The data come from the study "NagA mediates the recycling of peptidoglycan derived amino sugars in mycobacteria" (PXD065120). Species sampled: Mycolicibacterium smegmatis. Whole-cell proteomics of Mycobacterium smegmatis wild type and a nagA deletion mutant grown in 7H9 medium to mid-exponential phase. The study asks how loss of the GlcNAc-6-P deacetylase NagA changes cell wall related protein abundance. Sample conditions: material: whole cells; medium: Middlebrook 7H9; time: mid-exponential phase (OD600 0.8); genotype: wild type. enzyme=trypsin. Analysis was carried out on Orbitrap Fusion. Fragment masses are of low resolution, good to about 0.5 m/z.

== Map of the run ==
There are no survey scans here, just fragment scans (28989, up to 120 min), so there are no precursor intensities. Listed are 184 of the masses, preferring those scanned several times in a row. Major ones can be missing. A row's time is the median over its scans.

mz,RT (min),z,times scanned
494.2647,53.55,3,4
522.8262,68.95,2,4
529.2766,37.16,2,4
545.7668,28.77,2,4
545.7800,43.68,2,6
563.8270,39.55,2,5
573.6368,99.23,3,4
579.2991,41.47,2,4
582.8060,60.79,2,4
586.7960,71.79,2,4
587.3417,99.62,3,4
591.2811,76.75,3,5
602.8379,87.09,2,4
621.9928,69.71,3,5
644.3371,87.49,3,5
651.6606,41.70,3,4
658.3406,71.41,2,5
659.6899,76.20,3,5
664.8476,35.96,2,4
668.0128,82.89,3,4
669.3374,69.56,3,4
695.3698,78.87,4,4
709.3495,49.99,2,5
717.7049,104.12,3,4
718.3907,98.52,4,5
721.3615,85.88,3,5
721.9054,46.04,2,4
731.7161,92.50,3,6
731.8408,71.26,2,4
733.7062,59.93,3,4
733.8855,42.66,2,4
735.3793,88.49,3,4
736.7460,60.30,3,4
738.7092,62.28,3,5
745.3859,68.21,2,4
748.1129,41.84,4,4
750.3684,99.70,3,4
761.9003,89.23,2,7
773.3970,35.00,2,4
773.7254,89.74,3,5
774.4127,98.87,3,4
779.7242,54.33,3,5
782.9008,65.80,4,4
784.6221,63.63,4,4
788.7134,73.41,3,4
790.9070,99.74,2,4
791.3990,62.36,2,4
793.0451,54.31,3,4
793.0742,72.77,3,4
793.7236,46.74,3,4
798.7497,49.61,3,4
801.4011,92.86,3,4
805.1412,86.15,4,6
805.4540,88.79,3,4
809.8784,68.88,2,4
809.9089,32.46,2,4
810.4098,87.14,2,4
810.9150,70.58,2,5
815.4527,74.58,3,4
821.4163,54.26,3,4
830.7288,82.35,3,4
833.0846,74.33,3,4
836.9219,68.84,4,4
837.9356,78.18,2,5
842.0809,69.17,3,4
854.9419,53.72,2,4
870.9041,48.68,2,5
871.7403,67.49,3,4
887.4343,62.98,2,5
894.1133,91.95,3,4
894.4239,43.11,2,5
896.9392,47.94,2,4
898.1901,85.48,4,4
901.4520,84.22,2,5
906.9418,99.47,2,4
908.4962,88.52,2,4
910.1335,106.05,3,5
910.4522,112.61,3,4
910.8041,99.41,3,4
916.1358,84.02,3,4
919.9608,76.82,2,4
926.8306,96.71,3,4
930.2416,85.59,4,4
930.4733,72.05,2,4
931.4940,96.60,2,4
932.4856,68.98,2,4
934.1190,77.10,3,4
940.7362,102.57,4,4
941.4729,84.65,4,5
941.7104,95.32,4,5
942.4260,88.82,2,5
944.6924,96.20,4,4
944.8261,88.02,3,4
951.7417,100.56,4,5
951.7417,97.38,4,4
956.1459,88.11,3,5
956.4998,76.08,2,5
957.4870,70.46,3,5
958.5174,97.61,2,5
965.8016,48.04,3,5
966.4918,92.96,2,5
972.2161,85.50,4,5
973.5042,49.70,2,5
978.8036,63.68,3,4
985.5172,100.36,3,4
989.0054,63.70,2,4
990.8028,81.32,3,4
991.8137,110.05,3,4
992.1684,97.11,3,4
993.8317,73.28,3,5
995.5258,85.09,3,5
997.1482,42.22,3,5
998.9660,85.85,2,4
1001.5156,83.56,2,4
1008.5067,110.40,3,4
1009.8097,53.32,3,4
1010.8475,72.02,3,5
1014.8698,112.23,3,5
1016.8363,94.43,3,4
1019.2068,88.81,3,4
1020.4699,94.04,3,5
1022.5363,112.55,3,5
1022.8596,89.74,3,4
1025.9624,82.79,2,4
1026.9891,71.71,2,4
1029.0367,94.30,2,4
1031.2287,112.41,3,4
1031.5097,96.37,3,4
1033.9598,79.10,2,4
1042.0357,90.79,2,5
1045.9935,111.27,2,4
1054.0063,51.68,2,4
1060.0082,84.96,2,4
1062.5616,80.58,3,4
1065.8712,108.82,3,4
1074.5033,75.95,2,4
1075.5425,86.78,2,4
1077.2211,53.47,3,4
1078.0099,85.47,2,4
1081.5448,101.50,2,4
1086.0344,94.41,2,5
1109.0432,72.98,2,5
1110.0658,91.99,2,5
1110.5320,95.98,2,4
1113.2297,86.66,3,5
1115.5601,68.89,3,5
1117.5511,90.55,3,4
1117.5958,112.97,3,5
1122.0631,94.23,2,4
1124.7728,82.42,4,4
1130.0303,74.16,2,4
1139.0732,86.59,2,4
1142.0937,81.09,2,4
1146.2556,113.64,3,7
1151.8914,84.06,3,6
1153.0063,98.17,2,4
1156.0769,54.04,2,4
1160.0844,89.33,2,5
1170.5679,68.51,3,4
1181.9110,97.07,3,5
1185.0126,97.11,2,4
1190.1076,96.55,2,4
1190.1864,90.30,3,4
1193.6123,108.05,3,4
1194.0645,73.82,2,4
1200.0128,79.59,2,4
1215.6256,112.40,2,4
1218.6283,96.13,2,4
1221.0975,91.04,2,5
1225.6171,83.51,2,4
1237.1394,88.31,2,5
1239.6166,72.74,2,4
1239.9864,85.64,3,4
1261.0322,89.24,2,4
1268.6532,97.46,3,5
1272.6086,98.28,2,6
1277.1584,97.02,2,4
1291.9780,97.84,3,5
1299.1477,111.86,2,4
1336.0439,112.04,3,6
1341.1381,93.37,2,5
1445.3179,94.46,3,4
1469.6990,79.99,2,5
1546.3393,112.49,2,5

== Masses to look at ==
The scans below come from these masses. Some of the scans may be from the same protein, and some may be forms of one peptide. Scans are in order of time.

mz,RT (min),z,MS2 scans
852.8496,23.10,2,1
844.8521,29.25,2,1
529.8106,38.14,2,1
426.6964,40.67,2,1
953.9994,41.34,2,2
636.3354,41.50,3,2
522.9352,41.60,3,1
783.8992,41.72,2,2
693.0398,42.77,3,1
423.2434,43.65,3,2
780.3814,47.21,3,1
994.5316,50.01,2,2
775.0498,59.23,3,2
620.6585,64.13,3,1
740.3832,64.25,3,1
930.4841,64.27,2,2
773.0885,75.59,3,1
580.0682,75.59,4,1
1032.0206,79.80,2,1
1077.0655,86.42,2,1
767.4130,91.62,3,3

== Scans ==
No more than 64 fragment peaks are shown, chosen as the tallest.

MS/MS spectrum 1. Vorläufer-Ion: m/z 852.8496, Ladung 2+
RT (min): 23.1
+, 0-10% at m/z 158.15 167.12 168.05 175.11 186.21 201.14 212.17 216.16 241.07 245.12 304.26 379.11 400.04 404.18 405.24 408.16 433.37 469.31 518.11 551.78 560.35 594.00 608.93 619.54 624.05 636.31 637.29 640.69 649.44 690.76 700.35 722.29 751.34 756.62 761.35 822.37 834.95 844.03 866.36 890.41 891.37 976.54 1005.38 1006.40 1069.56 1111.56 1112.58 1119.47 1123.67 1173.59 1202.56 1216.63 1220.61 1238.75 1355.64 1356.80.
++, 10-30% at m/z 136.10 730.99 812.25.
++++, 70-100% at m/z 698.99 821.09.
What it could be:
#1 EDYPNRDDTNYM(ox)R - 0.99
Protein: Succinate dehydrogenase flavoprotein subunit (sdhA, I7FYK4)
Matched peaks: 175.11 is y1+; 700.35 is y5+; 649.44 is y10++; 730.99 is y11++; 245.12 is b2+; 890.41 is b7+; 1005.38 is b8+; 1220.61 is b10+; 158.15 is y1-NH3+; 1355.64 is a11+; 844.03 is precursor-H2O++; 136.10 is Imm-Y; 891.37 is b7+ isotope; 1006.40 is b8+ isotope

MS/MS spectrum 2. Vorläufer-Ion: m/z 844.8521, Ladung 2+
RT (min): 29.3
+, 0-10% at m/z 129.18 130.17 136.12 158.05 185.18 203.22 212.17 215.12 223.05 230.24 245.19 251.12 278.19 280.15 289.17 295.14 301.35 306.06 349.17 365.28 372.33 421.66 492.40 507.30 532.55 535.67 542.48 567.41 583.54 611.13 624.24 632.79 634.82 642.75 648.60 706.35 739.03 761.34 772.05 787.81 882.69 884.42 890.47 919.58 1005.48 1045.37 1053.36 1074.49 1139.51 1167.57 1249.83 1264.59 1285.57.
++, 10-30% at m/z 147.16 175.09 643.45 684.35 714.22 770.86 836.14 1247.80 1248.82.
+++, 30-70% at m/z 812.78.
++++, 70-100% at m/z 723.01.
Against scan 1, the neutral mass is about 16.00 Da lighter. Shared peaks include scan 1's b2+, b7+, b8+ and y1+. Moved by the same mass, divided by the ion's charge: that scan's y5+ to 684.35, y11++ to 723.01.
What it could be:
#1 EDYPNRDDTNYMR - 0.99
Protein: Succinate dehydrogenase flavoprotein subunit (sdhA, I7FYK4)
Matched peaks: 175.09 is y1+; 306.06 is y2+; 684.35 is y5+; 723.01 is y11++; 245.19 is b2+; 890.47 is b7+; 1005.48 is b8+; 158.05 is y1-NH3+; 289.17 is y2-NH3+; 1167.57 is y9-NH3+; 1264.59 is y10-NH3+; 836.14 is precursor-H2O++; 136.12 is Imm-Y

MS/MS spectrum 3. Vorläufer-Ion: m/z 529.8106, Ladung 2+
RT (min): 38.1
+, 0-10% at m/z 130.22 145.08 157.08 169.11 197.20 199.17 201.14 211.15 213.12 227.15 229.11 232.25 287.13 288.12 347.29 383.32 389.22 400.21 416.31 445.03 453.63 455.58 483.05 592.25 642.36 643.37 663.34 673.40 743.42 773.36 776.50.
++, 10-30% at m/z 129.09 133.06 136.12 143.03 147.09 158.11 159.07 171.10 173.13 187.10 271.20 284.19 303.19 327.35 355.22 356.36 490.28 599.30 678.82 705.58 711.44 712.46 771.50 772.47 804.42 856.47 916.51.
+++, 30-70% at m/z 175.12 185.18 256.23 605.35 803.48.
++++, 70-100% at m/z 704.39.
What it could be:
#1 MRELIGALR - 0.98
Protein: Oxidoreductase/luciferase-like protein (MSMEI_1991, I7FZA3)
Matched peaks: 175.12 is y1+; 416.31 is y4+; 642.36 is y6+; 157.08 is y1-H2O+; 158.11 is y1-NH3+; 400.21 is b3-NH3+; 389.22 is a3+; 743.42 is a7+; 271.20 is b2-NH3+ or y2-NH3+; 771.50 is y7+ or b7+

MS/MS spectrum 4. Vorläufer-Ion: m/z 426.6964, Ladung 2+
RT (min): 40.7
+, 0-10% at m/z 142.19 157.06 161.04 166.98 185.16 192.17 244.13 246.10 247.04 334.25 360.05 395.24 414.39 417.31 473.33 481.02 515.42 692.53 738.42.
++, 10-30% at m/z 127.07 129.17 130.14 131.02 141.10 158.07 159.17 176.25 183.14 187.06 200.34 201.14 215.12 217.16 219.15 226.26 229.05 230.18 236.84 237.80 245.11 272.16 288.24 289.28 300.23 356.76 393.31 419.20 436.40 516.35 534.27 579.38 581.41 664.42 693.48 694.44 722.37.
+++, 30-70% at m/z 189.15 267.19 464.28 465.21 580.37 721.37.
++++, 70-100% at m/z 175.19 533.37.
What it could be:
#1 MGMPFNR - 0.99
Protein: Succinate dehydrogenase flavoprotein subunit (sdhA, I7FYK4)
Matched peaks: 175.19 is y1+; 289.28 is y2+; 436.40 is y3+; 533.37 is y4+; 267.19 is y4++; 664.42 is y5+; 721.37 is y6+; 189.15 is b2+; 417.31 is b4+; 272.16 is y2-NH3+; 516.35 is y4-NH3+; 161.04 is a2+; 534.27 is y4+ isotope; 722.37 is y6+ isotope

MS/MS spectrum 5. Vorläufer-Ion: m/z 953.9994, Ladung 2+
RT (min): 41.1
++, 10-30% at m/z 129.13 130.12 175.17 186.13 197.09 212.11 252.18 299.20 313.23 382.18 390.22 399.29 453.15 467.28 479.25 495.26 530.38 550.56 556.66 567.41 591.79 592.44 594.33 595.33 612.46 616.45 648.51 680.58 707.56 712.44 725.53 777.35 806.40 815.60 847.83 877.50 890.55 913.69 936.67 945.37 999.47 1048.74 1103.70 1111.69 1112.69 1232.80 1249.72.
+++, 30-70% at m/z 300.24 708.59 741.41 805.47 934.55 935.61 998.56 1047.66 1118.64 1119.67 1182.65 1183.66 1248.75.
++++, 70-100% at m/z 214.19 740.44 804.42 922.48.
What it could be:
#1 VNVNGGAIAIGHPIGM(ox)SGAR - 0.99
Protein: Probable acetyl-CoA acetyltransferase (MSMEG_4920, A0R1Y7)
Matched peaks: 175.17 is y1+; 390.22 is y4+; 804.42 is y8+; 998.56 is y10+; 1111.69 is y11+; 1182.65 is y12+; 712.44 is y15++; 214.19 is b2+; 313.23 is b3+; 612.46 is b7+; 725.53 is b8+; 1103.70 is b12+; 197.09 is b2-NH3+; 467.28 is b5-NH3+; 595.33 is b7-NH3+; 186.13 is a2+; 399.29 is a4+; 594.33 is y6+ or b7-H2O+; 648.51 is y13++ or b14-H2O++; 707.56 is b8-H2O+ or y7+; 805.47 is y8+ isotope; 999.47 is y10+ isotope; 1183.66 is y12+ isotope

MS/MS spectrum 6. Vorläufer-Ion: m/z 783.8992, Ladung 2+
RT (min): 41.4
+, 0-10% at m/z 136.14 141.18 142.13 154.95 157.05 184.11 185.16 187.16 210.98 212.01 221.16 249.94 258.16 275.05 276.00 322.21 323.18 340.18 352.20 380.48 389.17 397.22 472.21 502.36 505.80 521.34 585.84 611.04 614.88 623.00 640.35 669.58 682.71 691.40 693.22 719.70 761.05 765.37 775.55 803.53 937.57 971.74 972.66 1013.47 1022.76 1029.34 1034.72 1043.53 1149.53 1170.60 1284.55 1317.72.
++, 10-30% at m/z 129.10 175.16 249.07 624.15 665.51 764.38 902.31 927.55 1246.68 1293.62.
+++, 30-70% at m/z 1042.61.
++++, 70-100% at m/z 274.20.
What it could be:
#1 GAGPNKDYVYIDVR - 0.99
Protein: Succinate dehydrogenase flavoprotein subunit (sdhA, I7FYK4)
Matched peaks: 175.16 is y1+; 274.20 is y2+; 389.17 is y3+; 502.36 is y4+; 665.51 is y5+; 764.38 is y6+; 927.55 is y7+; 1042.61 is y8+; 1170.60 is y9+; 585.84 is y9++; 1284.55 is y10+; 691.40 is y11++; 719.70 is y12++; 129.10 is b2+; 397.22 is b5+; 640.35 is b7+; 803.53 is b8+; 902.31 is b9+; 1293.62 is b12+; 157.05 is y1-H2O+; 136.14 is Imm-Y; 765.37 is y6+ isotope; 1043.53 is y8+ isotope

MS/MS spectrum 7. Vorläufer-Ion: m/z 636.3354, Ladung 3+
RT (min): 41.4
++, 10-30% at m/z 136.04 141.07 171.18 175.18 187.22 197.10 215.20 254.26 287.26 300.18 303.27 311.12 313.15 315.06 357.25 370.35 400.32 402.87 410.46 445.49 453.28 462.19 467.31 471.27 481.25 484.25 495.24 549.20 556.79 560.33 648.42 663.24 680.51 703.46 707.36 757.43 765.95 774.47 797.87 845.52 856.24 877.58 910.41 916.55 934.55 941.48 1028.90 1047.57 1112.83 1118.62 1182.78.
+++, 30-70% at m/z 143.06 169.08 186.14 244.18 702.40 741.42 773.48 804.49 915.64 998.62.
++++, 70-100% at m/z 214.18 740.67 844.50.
Same neutral mass as scan 5, in a different charge state and at about the same time. Shared peaks include that scan's b2+, b3+, y1+, y8+ and y10+.
What it could be:
#1 VNVNGGAIAIGHPIGM(ox)SGAR - 0.99
Protein: Probable acetyl-CoA acetyltransferase (MSMEG_4920, A0R1Y7)
Matched peaks: 175.18 is y1+; 303.27 is y3+; 707.36 is y7+; 804.49 is y8+; 402.87 is y8++; 941.48 is y9+; 471.27 is y9++; 998.62 is y10+; 740.67 is y16++; 797.87 is y17++; 214.18 is b2+; 313.15 is b3+; 484.25 is b5+; 467.31 is b5-NH3+; 186.14 is a2+; 648.42 is y13++ or b14-H2O++; 1182.78 is y12+ or b13-H2O+

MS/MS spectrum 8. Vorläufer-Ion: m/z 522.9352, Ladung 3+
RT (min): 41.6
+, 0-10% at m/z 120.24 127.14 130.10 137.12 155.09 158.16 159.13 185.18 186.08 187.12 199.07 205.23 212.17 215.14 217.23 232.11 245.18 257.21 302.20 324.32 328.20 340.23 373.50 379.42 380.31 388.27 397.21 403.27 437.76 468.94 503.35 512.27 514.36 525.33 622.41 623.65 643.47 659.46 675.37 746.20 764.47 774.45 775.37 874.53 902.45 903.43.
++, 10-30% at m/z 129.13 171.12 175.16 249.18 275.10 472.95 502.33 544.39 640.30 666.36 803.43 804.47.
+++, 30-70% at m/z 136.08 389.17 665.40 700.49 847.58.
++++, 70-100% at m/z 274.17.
Same neutral mass as scan 6, in a different charge state and at about the same time. Shared peaks include scan 6's b8+, b9+, y1+, y2+, y3+, y4+, y5+ and y6+.
What it could be:
#1 GAGPNKDYVYIDVR - 0.99
Protein: Succinate dehydrogenase flavoprotein subunit (sdhA, I7FYK4)
Matched peaks: 175.16 is y1+; 274.17 is y2+; 389.17 is y3+; 502.33 is y4+; 665.40 is y5+; 764.47 is y6+; 129.13 is b2+; 186.08 is b3+; 397.21 is b5+; 525.33 is b6+; 640.30 is b7+; 803.43 is b8+; 902.45 is b9+; 257.21 is y2-NH3+; 136.08 is Imm-Y; 503.35 is y4+ isotope; 666.36 is y5+ isotope; 804.47 is b8+ isotope; 903.43 is b9+ isotope

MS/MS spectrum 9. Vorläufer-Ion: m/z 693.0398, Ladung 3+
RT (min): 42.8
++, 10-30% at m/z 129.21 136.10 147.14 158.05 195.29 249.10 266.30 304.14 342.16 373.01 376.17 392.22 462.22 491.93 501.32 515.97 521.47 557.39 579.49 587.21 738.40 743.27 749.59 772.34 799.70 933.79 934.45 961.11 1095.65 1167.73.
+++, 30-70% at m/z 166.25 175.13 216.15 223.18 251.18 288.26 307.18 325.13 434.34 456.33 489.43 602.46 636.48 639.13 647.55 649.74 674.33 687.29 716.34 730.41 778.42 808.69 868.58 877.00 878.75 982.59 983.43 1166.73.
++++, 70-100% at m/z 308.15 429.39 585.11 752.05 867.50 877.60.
What it could be:
#1 NPIHLAHQAIDHQLLSGGR - 0.99
Protein: Oxidoreductase/luciferase-like protein (MSMEI_1991, I7FZA3)
Matched peaks: 175.13 is y1+; 376.17 is y4+; 489.43 is y5+; 602.46 is y6+; 730.41 is y7+; 867.50 is y8+; 1166.73 is y11+; 716.34 is y13++; 752.05 is y14++; 808.69 is y15++; 877.00 is y16++; 585.11 is y16+++; 933.79 is y17++; 325.13 is b3+; 462.22 is b4+; 288.26 is b5++; 392.22 is b7++; 456.33 is b8++; 674.33 is b12++; 738.40 is b13++; 799.70 is y15-H2O++; 557.39 is b5-H2O+; 434.34 is y8++ or a4+; 491.93 is y9++ or b9++; 982.59 is y9+ or b9+; 1095.65 is y10+ or b10+; 687.29 is precursor-H2O+++; 868.58 is y8+ isotope

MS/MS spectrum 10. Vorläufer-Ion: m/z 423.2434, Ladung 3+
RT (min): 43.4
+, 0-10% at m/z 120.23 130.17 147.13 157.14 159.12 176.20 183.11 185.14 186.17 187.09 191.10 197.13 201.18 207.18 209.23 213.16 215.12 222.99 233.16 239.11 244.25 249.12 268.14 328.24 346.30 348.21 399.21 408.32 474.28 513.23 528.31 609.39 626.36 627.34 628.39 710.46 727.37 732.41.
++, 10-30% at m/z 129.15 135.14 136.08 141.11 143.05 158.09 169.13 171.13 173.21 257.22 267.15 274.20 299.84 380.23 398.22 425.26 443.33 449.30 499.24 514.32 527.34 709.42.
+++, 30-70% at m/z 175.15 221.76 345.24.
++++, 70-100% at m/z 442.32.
What it could be:
#1 FLHEVTVPAVR - 0.99
Protein: Oxidoreductase/luciferase-like protein (MSMEI_1991, I7FZA3)
Matched peaks: 175.15 is y1+; 274.20 is y2+; 345.24 is y3+; 173.21 is y3++; 442.32 is y4+; 221.76 is y4++; 398.22 is b3+; 527.34 is b4+; 626.36 is b5+; 727.37 is b6+; 157.14 is y1-H2O+; 158.09 is y1-NH3+; 257.22 is y2-NH3+; 328.24 is y3-NH3+; 425.26 is y4-NH3+; 380.23 is b3-H2O+; 709.42 is b6-H2O+; 233.16 is a2+; 499.24 is a4+; 399.21 is b3+ isotope; 443.33 is y4+ isotope; 528.31 is b4+ isotope; 710.46 is b6-H2O+ isotope

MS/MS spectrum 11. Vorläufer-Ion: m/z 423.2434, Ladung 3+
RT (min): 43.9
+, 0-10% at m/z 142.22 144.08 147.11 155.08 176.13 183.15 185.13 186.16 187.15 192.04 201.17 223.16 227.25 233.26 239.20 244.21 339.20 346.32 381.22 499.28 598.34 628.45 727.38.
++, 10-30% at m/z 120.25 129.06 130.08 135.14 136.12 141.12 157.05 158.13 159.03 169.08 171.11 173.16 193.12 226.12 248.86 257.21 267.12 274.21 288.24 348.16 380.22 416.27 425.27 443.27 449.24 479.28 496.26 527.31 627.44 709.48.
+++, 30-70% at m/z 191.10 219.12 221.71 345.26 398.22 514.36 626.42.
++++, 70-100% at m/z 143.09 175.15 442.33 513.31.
The same precursor as scan 10 and at about the same time. Shared peaks include that scan's b5+, b6+, y1+, y2+, y3+, y3++, y4+ and y4++.
What it could be:
#1 FLHEVTVPAVR - 0.99
Protein: Oxidoreductase/luciferase-like protein (MSMEI_1991, I7FZA3)
Matched peaks: 175.15 is y1+; 274.21 is y2+; 345.26 is y3+; 173.16 is y3++; 442.33 is y4+; 221.71 is y4++; 398.22 is b3+; 527.31 is b4+; 626.42 is b5+; 727.38 is b6+; 158.13 is y1-NH3+; 257.21 is y2-NH3+; 425.27 is y4-NH3+; 380.22 is b3-H2O+; 233.26 is a2+; 499.28 is a4+; 443.27 is y4+ isotope; 627.44 is b5+ isotope

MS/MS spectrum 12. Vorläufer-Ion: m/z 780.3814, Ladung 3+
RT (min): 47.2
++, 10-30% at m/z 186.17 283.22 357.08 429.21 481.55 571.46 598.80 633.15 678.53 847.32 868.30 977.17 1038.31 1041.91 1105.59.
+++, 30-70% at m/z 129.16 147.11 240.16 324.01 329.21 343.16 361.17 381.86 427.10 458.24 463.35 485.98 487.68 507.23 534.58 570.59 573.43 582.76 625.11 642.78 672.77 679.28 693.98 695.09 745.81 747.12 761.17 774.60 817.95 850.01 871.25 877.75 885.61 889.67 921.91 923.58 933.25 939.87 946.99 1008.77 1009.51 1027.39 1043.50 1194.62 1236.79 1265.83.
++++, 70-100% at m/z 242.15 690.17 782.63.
What it could be:
#1 GALQQSM(ox)DNNAAVFRTEETLK - 0.90
Protein: Succinate dehydrogenase flavoprotein subunit (sdhA, I7FYK4)
Matched peaks: 147.11 is y1+; 361.17 is y3+; 633.15 is y11++; 690.17 is y12++; 747.12 is y13++; 877.75 is y15++; 921.91 is y16++; 242.15 is b3+; 847.32 is b8+; 481.55 is b9++; 1105.59 is y9-NH3+; 129.16 is b2+ or y1-H2O+; 774.60 is precursor-H2O+++

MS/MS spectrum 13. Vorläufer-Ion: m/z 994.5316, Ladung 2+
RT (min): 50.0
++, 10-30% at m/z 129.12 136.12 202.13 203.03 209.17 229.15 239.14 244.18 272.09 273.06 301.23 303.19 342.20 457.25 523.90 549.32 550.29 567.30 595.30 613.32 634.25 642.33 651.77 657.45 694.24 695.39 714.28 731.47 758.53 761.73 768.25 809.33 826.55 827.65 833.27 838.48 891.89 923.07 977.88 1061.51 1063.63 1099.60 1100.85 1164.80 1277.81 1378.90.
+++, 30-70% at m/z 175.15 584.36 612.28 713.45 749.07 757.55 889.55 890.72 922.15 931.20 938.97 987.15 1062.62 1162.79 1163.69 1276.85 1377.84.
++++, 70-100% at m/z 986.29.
What it could be:
#1 TTSNAHTLTGDGLGIVFRK - 0.99
Protein: Succinate dehydrogenase flavoprotein subunit (sdhA, I7FYK4)
Matched peaks: 303.19 is y2+; 549.32 is y4+; 889.55 is y8+; 1061.51 is y10+; 1162.79 is y11+; 757.55 is y14++; 612.28 is b6+; 713.45 is b7+; 826.55 is b8+; 1099.60 is b11+; 129.12 is y1-H2O+; 272.09 is b3-H2O+; 457.25 is b5-H2O+; 595.30 is b6-NH3+; 809.33 is b8-NH3+; 175.15 is a2+; 584.36 is a6+; 1163.69 is y11+ isotope

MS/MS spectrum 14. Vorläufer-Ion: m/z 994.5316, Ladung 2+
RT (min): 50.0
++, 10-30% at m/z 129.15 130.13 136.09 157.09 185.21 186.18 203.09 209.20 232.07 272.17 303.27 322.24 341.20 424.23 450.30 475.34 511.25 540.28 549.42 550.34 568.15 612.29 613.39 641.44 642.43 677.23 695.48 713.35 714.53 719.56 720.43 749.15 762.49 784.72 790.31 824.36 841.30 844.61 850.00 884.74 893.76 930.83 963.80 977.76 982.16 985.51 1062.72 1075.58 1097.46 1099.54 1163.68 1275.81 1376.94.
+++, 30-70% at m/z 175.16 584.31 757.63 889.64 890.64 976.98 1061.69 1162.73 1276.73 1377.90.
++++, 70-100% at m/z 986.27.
Same precursor as scan 13 and at about the same time. The peaks in common include that scan's b7+, b11+, y2+, y4+, y8+, y10+, y11+ and y14++.
What it could be:
#1 TTSNAHTLTGDGLGIVFRK - 0.99
Protein: Succinate dehydrogenase flavoprotein subunit (sdhA, I7FYK4)
Matched peaks: 303.27 is y2+; 450.30 is y3+; 549.42 is y4+; 719.56 is y6+; 889.64 is y8+; 1061.69 is y10+; 1162.73 is y11+; 1275.81 is y12+; 1376.94 is y13+; 757.63 is y14++; 850.00 is y16++; 893.76 is y17++; 203.09 is b2+; 475.34 is b5+; 612.29 is b6+; 713.35 is b7+; 1099.54 is b11+; 129.15 is y1-H2O+; 185.21 is b2-H2O+; 272.17 is b3-H2O+; 175.16 is a2+; 584.31 is a6+; 985.51 is precursor-H2O++; 613.39 is b6+ isotope; 890.64 is y8+ isotope; 1062.72 is y10+ isotope; 1163.68 is y11+ isotope

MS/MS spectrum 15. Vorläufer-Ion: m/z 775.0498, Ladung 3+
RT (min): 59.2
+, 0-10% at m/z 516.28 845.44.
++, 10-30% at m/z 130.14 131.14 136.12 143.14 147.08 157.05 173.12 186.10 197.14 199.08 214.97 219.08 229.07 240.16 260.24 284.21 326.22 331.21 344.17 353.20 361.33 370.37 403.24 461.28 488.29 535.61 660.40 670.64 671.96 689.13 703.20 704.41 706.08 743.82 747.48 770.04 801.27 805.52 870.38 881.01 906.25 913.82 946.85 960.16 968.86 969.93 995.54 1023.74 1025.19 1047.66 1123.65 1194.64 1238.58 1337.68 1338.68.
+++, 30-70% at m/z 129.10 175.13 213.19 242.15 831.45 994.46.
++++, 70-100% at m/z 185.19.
Compared with scan 12, this peptide measures about 15.99 Da lighter. Shared peaks include scan 12's b3+, y1+ and y3+. Shifted by that mass, divided by the ion's charge: that scan's b8+ to 831.45, y16++ to 913.82.
What it could be:
#1 GALQQSMDNNAAVFRTEETLK - 0.99
Protein: Succinate dehydrogenase flavoprotein subunit (sdhA, I7FYK4)
Matched peaks: 147.08 is y1+; 260.24 is y2+; 361.33 is y3+; 913.82 is y16++; 129.10 is b2+; 242.15 is b3+; 370.37 is b4+; 831.45 is b8+; 353.20 is b4-NH3+; 1023.74 is b19-H2O++ or y8+

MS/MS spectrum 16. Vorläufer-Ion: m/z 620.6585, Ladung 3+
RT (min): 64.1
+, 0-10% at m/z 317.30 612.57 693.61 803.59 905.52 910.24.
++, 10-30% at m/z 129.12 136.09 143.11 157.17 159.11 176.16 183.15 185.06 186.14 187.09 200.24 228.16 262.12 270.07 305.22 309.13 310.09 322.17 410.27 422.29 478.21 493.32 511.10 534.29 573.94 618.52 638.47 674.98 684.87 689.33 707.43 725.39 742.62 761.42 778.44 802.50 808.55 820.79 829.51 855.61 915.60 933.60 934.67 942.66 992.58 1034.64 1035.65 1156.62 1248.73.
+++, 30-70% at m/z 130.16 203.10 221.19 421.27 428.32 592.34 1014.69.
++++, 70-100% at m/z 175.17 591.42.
Compared with scan 13, the neutral mass is about 128.09 Da lighter. Shifted by that mass: that scan's y2+ to 175.17 (y1+ here), y4+ to 421.27 (y3+ here), y8+ to 761.42 (y7+ here), y10+ to 933.60 (y9+ here), y11+ to 1034.64 (y10+ here).
What it could be:
#1 TTSNAHTLTGDGLGIVFR - 0.99
Protein: Succinate dehydrogenase flavoprotein subunit (sdhA, I7FYK4)
Matched peaks: 175.17 is y1+; 322.17 is y2+; 421.27 is y3+; 534.29 is y4+; 591.42 is y5+; 761.42 is y7+; 933.60 is y9+; 1034.64 is y10+; 1248.73 is y12+; 693.61 is y13++; 829.51 is y16++; 203.10 is b2+; 1156.62 is b12+; 157.17 is y1-H2O+; 185.06 is b2-H2O+; 262.12 is a3+

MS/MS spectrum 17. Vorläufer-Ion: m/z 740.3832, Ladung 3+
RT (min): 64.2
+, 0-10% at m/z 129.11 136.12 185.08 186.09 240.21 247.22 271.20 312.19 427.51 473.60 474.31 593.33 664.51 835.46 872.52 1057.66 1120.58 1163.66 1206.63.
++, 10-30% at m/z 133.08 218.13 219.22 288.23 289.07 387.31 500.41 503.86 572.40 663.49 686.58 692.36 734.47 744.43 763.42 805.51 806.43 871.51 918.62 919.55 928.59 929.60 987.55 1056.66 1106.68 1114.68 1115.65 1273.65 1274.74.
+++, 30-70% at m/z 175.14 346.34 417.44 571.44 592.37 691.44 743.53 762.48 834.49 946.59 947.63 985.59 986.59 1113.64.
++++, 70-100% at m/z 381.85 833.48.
What it could be:
#1 RGSGYAVAALC(cam)GAGGQGDALVLR - 0.99
Protein: Probable acetyl-CoA acetyltransferase (MSMEG_4920, A0R1Y7)
Matched peaks: 175.14 is y1+; 288.23 is y2+; 387.31 is y3+; 500.41 is y4+; 571.44 is y5+; 686.58 is y6+; 743.53 is y7+; 871.51 is y8+; 928.59 is y9+; 985.59 is y10+; 1056.66 is y11+; 1113.64 is y12+; 1273.65 is y13+; 592.37 is b6+; 691.44 is b7+; 346.34 is b7++; 762.48 is b8+; 381.85 is b8++; 833.48 is b9+; 417.44 is b9++; 946.59 is b10+; 1106.68 is b11+; 1163.66 is b12+; 271.20 is y2-NH3+; 129.11 is a1+; 1206.63 is a13+; 805.51 is a9+ or y17-H2O++; 136.12 is Imm-Y; 572.40 is y5+ isotope; 593.33 is b6+ isotope; 692.36 is b7+ isotope; 763.42 is b8+ isotope; 834.49 is b9+ isotope; 872.52 is y8+ isotope; 929.60 is y9+ isotope; 947.63 is b10+ isotope; 986.59 is y10+ isotope; 1057.66 is y11+ isotope; 1114.68 is y12+ isotope; 1274.74 is y13+ isotope

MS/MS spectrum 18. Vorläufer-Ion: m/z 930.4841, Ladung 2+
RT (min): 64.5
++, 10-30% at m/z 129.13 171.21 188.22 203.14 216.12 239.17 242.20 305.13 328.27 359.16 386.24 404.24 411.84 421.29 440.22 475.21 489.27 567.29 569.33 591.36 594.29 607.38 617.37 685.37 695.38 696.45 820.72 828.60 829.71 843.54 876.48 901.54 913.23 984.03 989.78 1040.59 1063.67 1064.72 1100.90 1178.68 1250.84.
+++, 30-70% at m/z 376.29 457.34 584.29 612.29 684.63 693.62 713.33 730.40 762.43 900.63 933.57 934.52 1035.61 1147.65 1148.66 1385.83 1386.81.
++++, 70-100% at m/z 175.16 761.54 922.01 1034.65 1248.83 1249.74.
The same neutral mass as scan 16, at another charge and at about the same time. The peaks in common include that scan's y3+, y5+, y7+, y9+, y10+, y12+, y13++ and y16++.
What it could be:
#1 TTSNAHTLTGDGLGIVFR - 0.99
Protein: Succinate dehydrogenase flavoprotein subunit (sdhA, I7FYK4)
Matched peaks: 421.29 is y3+; 591.36 is y5+; 761.54 is y7+; 876.48 is y8+; 933.57 is y9+; 1034.65 is y10+; 1147.65 is y11+; 1248.83 is y12+; 1385.83 is y13+; 693.62 is y13++; 829.71 is y16++; 203.14 is b2+; 404.24 is b4+; 475.21 is b5+; 612.29 is b6+; 713.33 is b7+; 843.54 is b17++; 305.13 is y2-NH3+; 386.24 is b4-H2O+; 457.34 is b5-H2O+; 594.29 is b6-H2O+; 695.38 is b7-H2O+; 584.29 is a6+; 685.37 is a7+; 175.16 is y1+ or a2+; 762.43 is y7+ isotope; 934.52 is y9+ isotope; 1035.61 is y10+ isotope; 1249.74 is y12+ isotope; 1386.81 is y13+ isotope

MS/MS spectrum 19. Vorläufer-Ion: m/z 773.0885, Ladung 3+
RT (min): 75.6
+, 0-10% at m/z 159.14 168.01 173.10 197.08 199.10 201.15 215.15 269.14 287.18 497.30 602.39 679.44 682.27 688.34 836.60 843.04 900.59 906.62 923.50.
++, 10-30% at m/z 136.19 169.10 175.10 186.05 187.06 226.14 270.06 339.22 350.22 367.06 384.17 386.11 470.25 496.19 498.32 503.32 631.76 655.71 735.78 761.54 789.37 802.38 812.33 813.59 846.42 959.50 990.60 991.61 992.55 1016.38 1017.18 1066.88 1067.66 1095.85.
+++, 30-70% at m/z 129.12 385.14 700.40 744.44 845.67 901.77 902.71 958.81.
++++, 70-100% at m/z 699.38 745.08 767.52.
What it could be:
#1 QGTDLLSDIRLDYKPVVQTR - 0.99
Protein: Succinate dehydrogenase flavoprotein subunit (sdhA, I7FYK4)
Matched peaks: 175.10 is y1+; 503.32 is y4+; 602.39 is y5+; 699.38 is y6+; 350.22 is y6++; 990.60 is y8+; 688.34 is y11++; 744.44 is y12++; 845.67 is y14++; 901.77 is y15++; 958.81 is y16++; 1016.38 is y17++; 1066.88 is y18++; 186.05 is b2+; 287.18 is b3+; 682.27 is y6-NH3+; 168.01 is b2-H2O+; 169.10 is b2-NH3+; 269.14 is b3-H2O+; 270.06 is b3-NH3+; 384.17 is b4-H2O+; 385.14 is b4-NH3+; 812.33 is b8-H2O+; 802.38 is y13++ or a8+; 767.52 is precursor-H2O+++; 136.19 is Imm-Y; 386.11 is b4-NH3+ isotope; 700.40 is y6+ isotope

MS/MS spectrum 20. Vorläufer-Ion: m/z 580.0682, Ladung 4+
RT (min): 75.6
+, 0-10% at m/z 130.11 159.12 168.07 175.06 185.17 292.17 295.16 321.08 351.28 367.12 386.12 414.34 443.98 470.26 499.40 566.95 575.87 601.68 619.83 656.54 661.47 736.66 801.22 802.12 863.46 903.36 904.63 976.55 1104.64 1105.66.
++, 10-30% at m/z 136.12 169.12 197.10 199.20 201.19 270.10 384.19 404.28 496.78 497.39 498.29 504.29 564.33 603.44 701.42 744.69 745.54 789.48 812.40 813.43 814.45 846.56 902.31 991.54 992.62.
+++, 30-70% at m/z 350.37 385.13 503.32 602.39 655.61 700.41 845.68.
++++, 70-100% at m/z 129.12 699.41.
The same neutral mass as scan 19, in a different charge state and at about the same time. The peaks in common include that scan's y1+, y4+, y5+, y6+, y6++, y12++ and y14++.
What it could be:
#1 QGTDLLSDIRLDYKPVVQTR - 0.99
Protein: Succinate dehydrogenase flavoprotein subunit (sdhA, I7FYK4)
Matched peaks: 175.06 is y1+; 404.28 is y3+; 503.32 is y4+; 602.39 is y5+; 699.41 is y6+; 350.37 is y6++; 414.34 is y7++; 744.69 is y12++; 496.78 is y12+++; 845.68 is y14++; 564.33 is y14+++; 902.31 is y15++; 168.07 is b2-H2O+; 169.12 is b2-NH3+; 270.10 is b3-NH3+; 384.19 is b4-H2O+; 385.13 is b4-NH3+; 498.29 is b5-NH3+; 812.40 is b8-H2O+; 813.43 is b8-NH3+; 655.61 is b12-H2O++; 575.87 is precursor-H2O++++; 136.12 is Imm-Y; 386.12 is b4-NH3+ isotope; 499.40 is b5-NH3+ isotope; 504.29 is y4+ isotope; 603.44 is y5+ isotope; 700.41 is y6+ isotope; 814.45 is b8-NH3+ isotope

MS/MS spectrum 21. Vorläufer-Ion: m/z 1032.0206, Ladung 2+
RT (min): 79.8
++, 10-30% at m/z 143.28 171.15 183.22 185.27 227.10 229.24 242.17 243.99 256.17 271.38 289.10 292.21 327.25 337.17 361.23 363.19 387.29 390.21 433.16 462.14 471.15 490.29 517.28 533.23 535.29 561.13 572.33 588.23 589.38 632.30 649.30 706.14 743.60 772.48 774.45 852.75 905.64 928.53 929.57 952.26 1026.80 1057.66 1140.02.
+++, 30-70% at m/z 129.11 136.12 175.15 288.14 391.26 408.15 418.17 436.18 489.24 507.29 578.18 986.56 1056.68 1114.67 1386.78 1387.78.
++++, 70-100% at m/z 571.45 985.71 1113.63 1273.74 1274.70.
Against scan 17, the neutral mass is about 156.10 Da lighter. Shared peaks include that scan's y3+, y5+, y7+, y9+, y10+, y11+, y12+ and y13+. Moved by the same mass: that scan's b6+ to 436.18 (b5+ here), b7+ to 535.29 (b6+ here).
What it could be:
#1 GSGYAVAALC(cam)GAGGQGDALVLR - 0.99
Protein: Probable acetyl-CoA acetyltransferase (MSMEG_4920, A0R1Y7)
Matched peaks: 175.15 is y1+; 288.14 is y2+; 387.29 is y3+; 571.45 is y5+; 743.60 is y7+; 928.53 is y9+; 985.71 is y10+; 1056.68 is y11+; 1113.63 is y12+; 1273.74 is y13+; 1386.78 is y14+; 436.18 is b5+; 535.29 is b6+; 418.17 is b5-H2O+; 517.28 is b6-H2O+; 588.23 is b7-H2O+; 772.48 is b9-H2O+; 337.17 is a4+; 507.29 is a6+; 649.30 is a8+; 136.12 is Imm-Y; 572.33 is y5+ isotope; 986.56 is y10+ isotope; 1057.66 is y11+ isotope; 1114.67 is y12+ isotope; 1274.70 is y13+ isotope; 1387.78 is y14+ isotope

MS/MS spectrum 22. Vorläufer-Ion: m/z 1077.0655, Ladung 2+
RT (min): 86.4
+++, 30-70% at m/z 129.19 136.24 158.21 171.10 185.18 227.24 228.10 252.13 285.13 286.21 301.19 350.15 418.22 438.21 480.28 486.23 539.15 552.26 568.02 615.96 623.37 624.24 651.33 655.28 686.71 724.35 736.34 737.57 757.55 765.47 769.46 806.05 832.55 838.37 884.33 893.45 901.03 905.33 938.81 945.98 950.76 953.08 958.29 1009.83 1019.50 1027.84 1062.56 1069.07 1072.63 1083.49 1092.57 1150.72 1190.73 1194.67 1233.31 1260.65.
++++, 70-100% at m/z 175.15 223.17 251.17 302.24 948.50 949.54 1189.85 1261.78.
What it could be:
#1 HLGEDVLEAKLPDITEFAR - 0.99
Protein: Succinate dehydrogenase flavoprotein subunit (sdhA, I7FYK4)
Matched peaks: 175.15 is y1+; 623.37 is y5+; 736.34 is y6+; 948.50 is y8+; 1189.85 is y10+; 1260.65 is y11+; 251.17 is b2+; 552.26 is b5+; 651.33 is b6+; 893.45 is b8+; 1092.57 is b10+; 223.17 is a2+; 1190.73 is y10+ isotope

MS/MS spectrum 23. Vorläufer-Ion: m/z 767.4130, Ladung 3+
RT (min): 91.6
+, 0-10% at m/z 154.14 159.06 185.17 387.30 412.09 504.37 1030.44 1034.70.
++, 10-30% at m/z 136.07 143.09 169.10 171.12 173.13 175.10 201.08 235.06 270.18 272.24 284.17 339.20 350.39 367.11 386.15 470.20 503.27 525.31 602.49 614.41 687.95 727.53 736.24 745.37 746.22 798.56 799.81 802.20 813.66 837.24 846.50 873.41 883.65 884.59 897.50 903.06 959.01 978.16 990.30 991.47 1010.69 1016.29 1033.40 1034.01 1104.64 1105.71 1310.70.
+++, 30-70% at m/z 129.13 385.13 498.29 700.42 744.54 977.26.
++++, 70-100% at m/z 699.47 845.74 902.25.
Compared with scan 19, this peptide measures about 17.03 Da lighter. The peaks in common include scan 19's y5+, y6+, y6++, y11++, y12++, y14++, y15++ and y17++. Shifted by that mass: scan 19's b2+ to 169.10, b3+ to 270.18.
What it could be:
#1 (pyro)-QGTDLLSDIRLDYKPVVQTR - 0.99
Protein: Succinate dehydrogenase flavoprotein subunit (sdhA, I7FYK4)
Matched peaks: 175.10 is y1+; 503.27 is y4+; 602.49 is y5+; 699.47 is y6+; 350.39 is y6++; 687.95 is y11++; 744.54 is y12++; 802.20 is y13++; 845.74 is y14++; 902.25 is y15++; 1016.29 is y17++; 169.10 is b2+; 270.18 is b3+; 385.13 is b4+; 498.29 is b5+; 1310.70 is b12+; 367.11 is b4-H2O+; 470.20 is a5+; 136.07 is Imm-Y; 386.15 is b4+ isotope; 700.42 is y6+ isotope

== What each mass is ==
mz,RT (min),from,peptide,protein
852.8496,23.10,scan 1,EDYPNRDDTNYM(ox)R,sdhA
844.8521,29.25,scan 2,EDYPNRDDTNYMR,sdhA
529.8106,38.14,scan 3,MRELIGALR,Oxidoreductase/luciferase-like protein (I7FZA3)
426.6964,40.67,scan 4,MGMPFNR,sdhA
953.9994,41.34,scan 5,VNVNGGAIAIGHPIGM(ox)SGAR,MSMEG_4920
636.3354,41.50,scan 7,VNVNGGAIAIGHPIGM(ox)SGAR,MSMEG_4920
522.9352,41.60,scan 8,GAGPNKDYVYIDVR,sdhA
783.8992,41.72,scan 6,GAGPNKDYVYIDVR,sdhA
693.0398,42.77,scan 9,NPIHLAHQAIDHQLLSGGR,Oxidoreductase/luciferase-like protein (I7FZA3)
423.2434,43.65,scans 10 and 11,FLHEVTVPAVR,Oxidoreductase/luciferase-like protein (I7FZA3)
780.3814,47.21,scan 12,GALQQSM(ox)DNNAAVFRTEETLK,sdhA
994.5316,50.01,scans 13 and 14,TTSNAHTLTGDGLGIVFRK,sdhA
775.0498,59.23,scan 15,GALQQSMDNNAAVFRTEETLK,sdhA
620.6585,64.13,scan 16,TTSNAHTLTGDGLGIVFR,sdhA
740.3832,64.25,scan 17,RGSGYAVAALC(cam)GAGGQGDALVLR,MSMEG_4920
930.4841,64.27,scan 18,TTSNAHTLTGDGLGIVFR,sdhA
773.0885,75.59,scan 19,QGTDLLSDIRLDYKPVVQTR,sdhA
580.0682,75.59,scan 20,QGTDLLSDIRLDYKPVVQTR,sdhA
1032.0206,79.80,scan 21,GSGYAVAALC(cam)GAGGQGDALVLR,MSMEG_4920
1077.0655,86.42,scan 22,HLGEDVLEAKLPDITEFAR,sdhA
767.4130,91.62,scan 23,(pyro)-QGTDLLSDIRLDYKPVVQTR,sdhA

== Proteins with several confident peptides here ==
- Scans 1, 2, 4, 6, 8, 12, 13, 14, 15, 16, 18, 19, 20, 22 and 23: 8 peptides of Succinate dehydrogenase flavoprotein subunit (sdhA, I7FYK4). These scans cover residues 100-106, 212-230, 303-335, 456-476, 538-550 and 557-576 of its 584 residues.
- Scans 3, 9, 10 and 11: 3 peptides of Oxidoreductase/luciferase-like protein (MSMEI_1991, I7FZA3). These scans cover residues 70-88, 116-124 and 194-204 of its 336 residues.
- Scans 5, 7, 17 and 21: 3 peptides of Probable acetyl-CoA acetyltransferase (MSMEG_4920, A0R1Y7). These scans cover residues 334-353 and 365-387 of its 388 residues.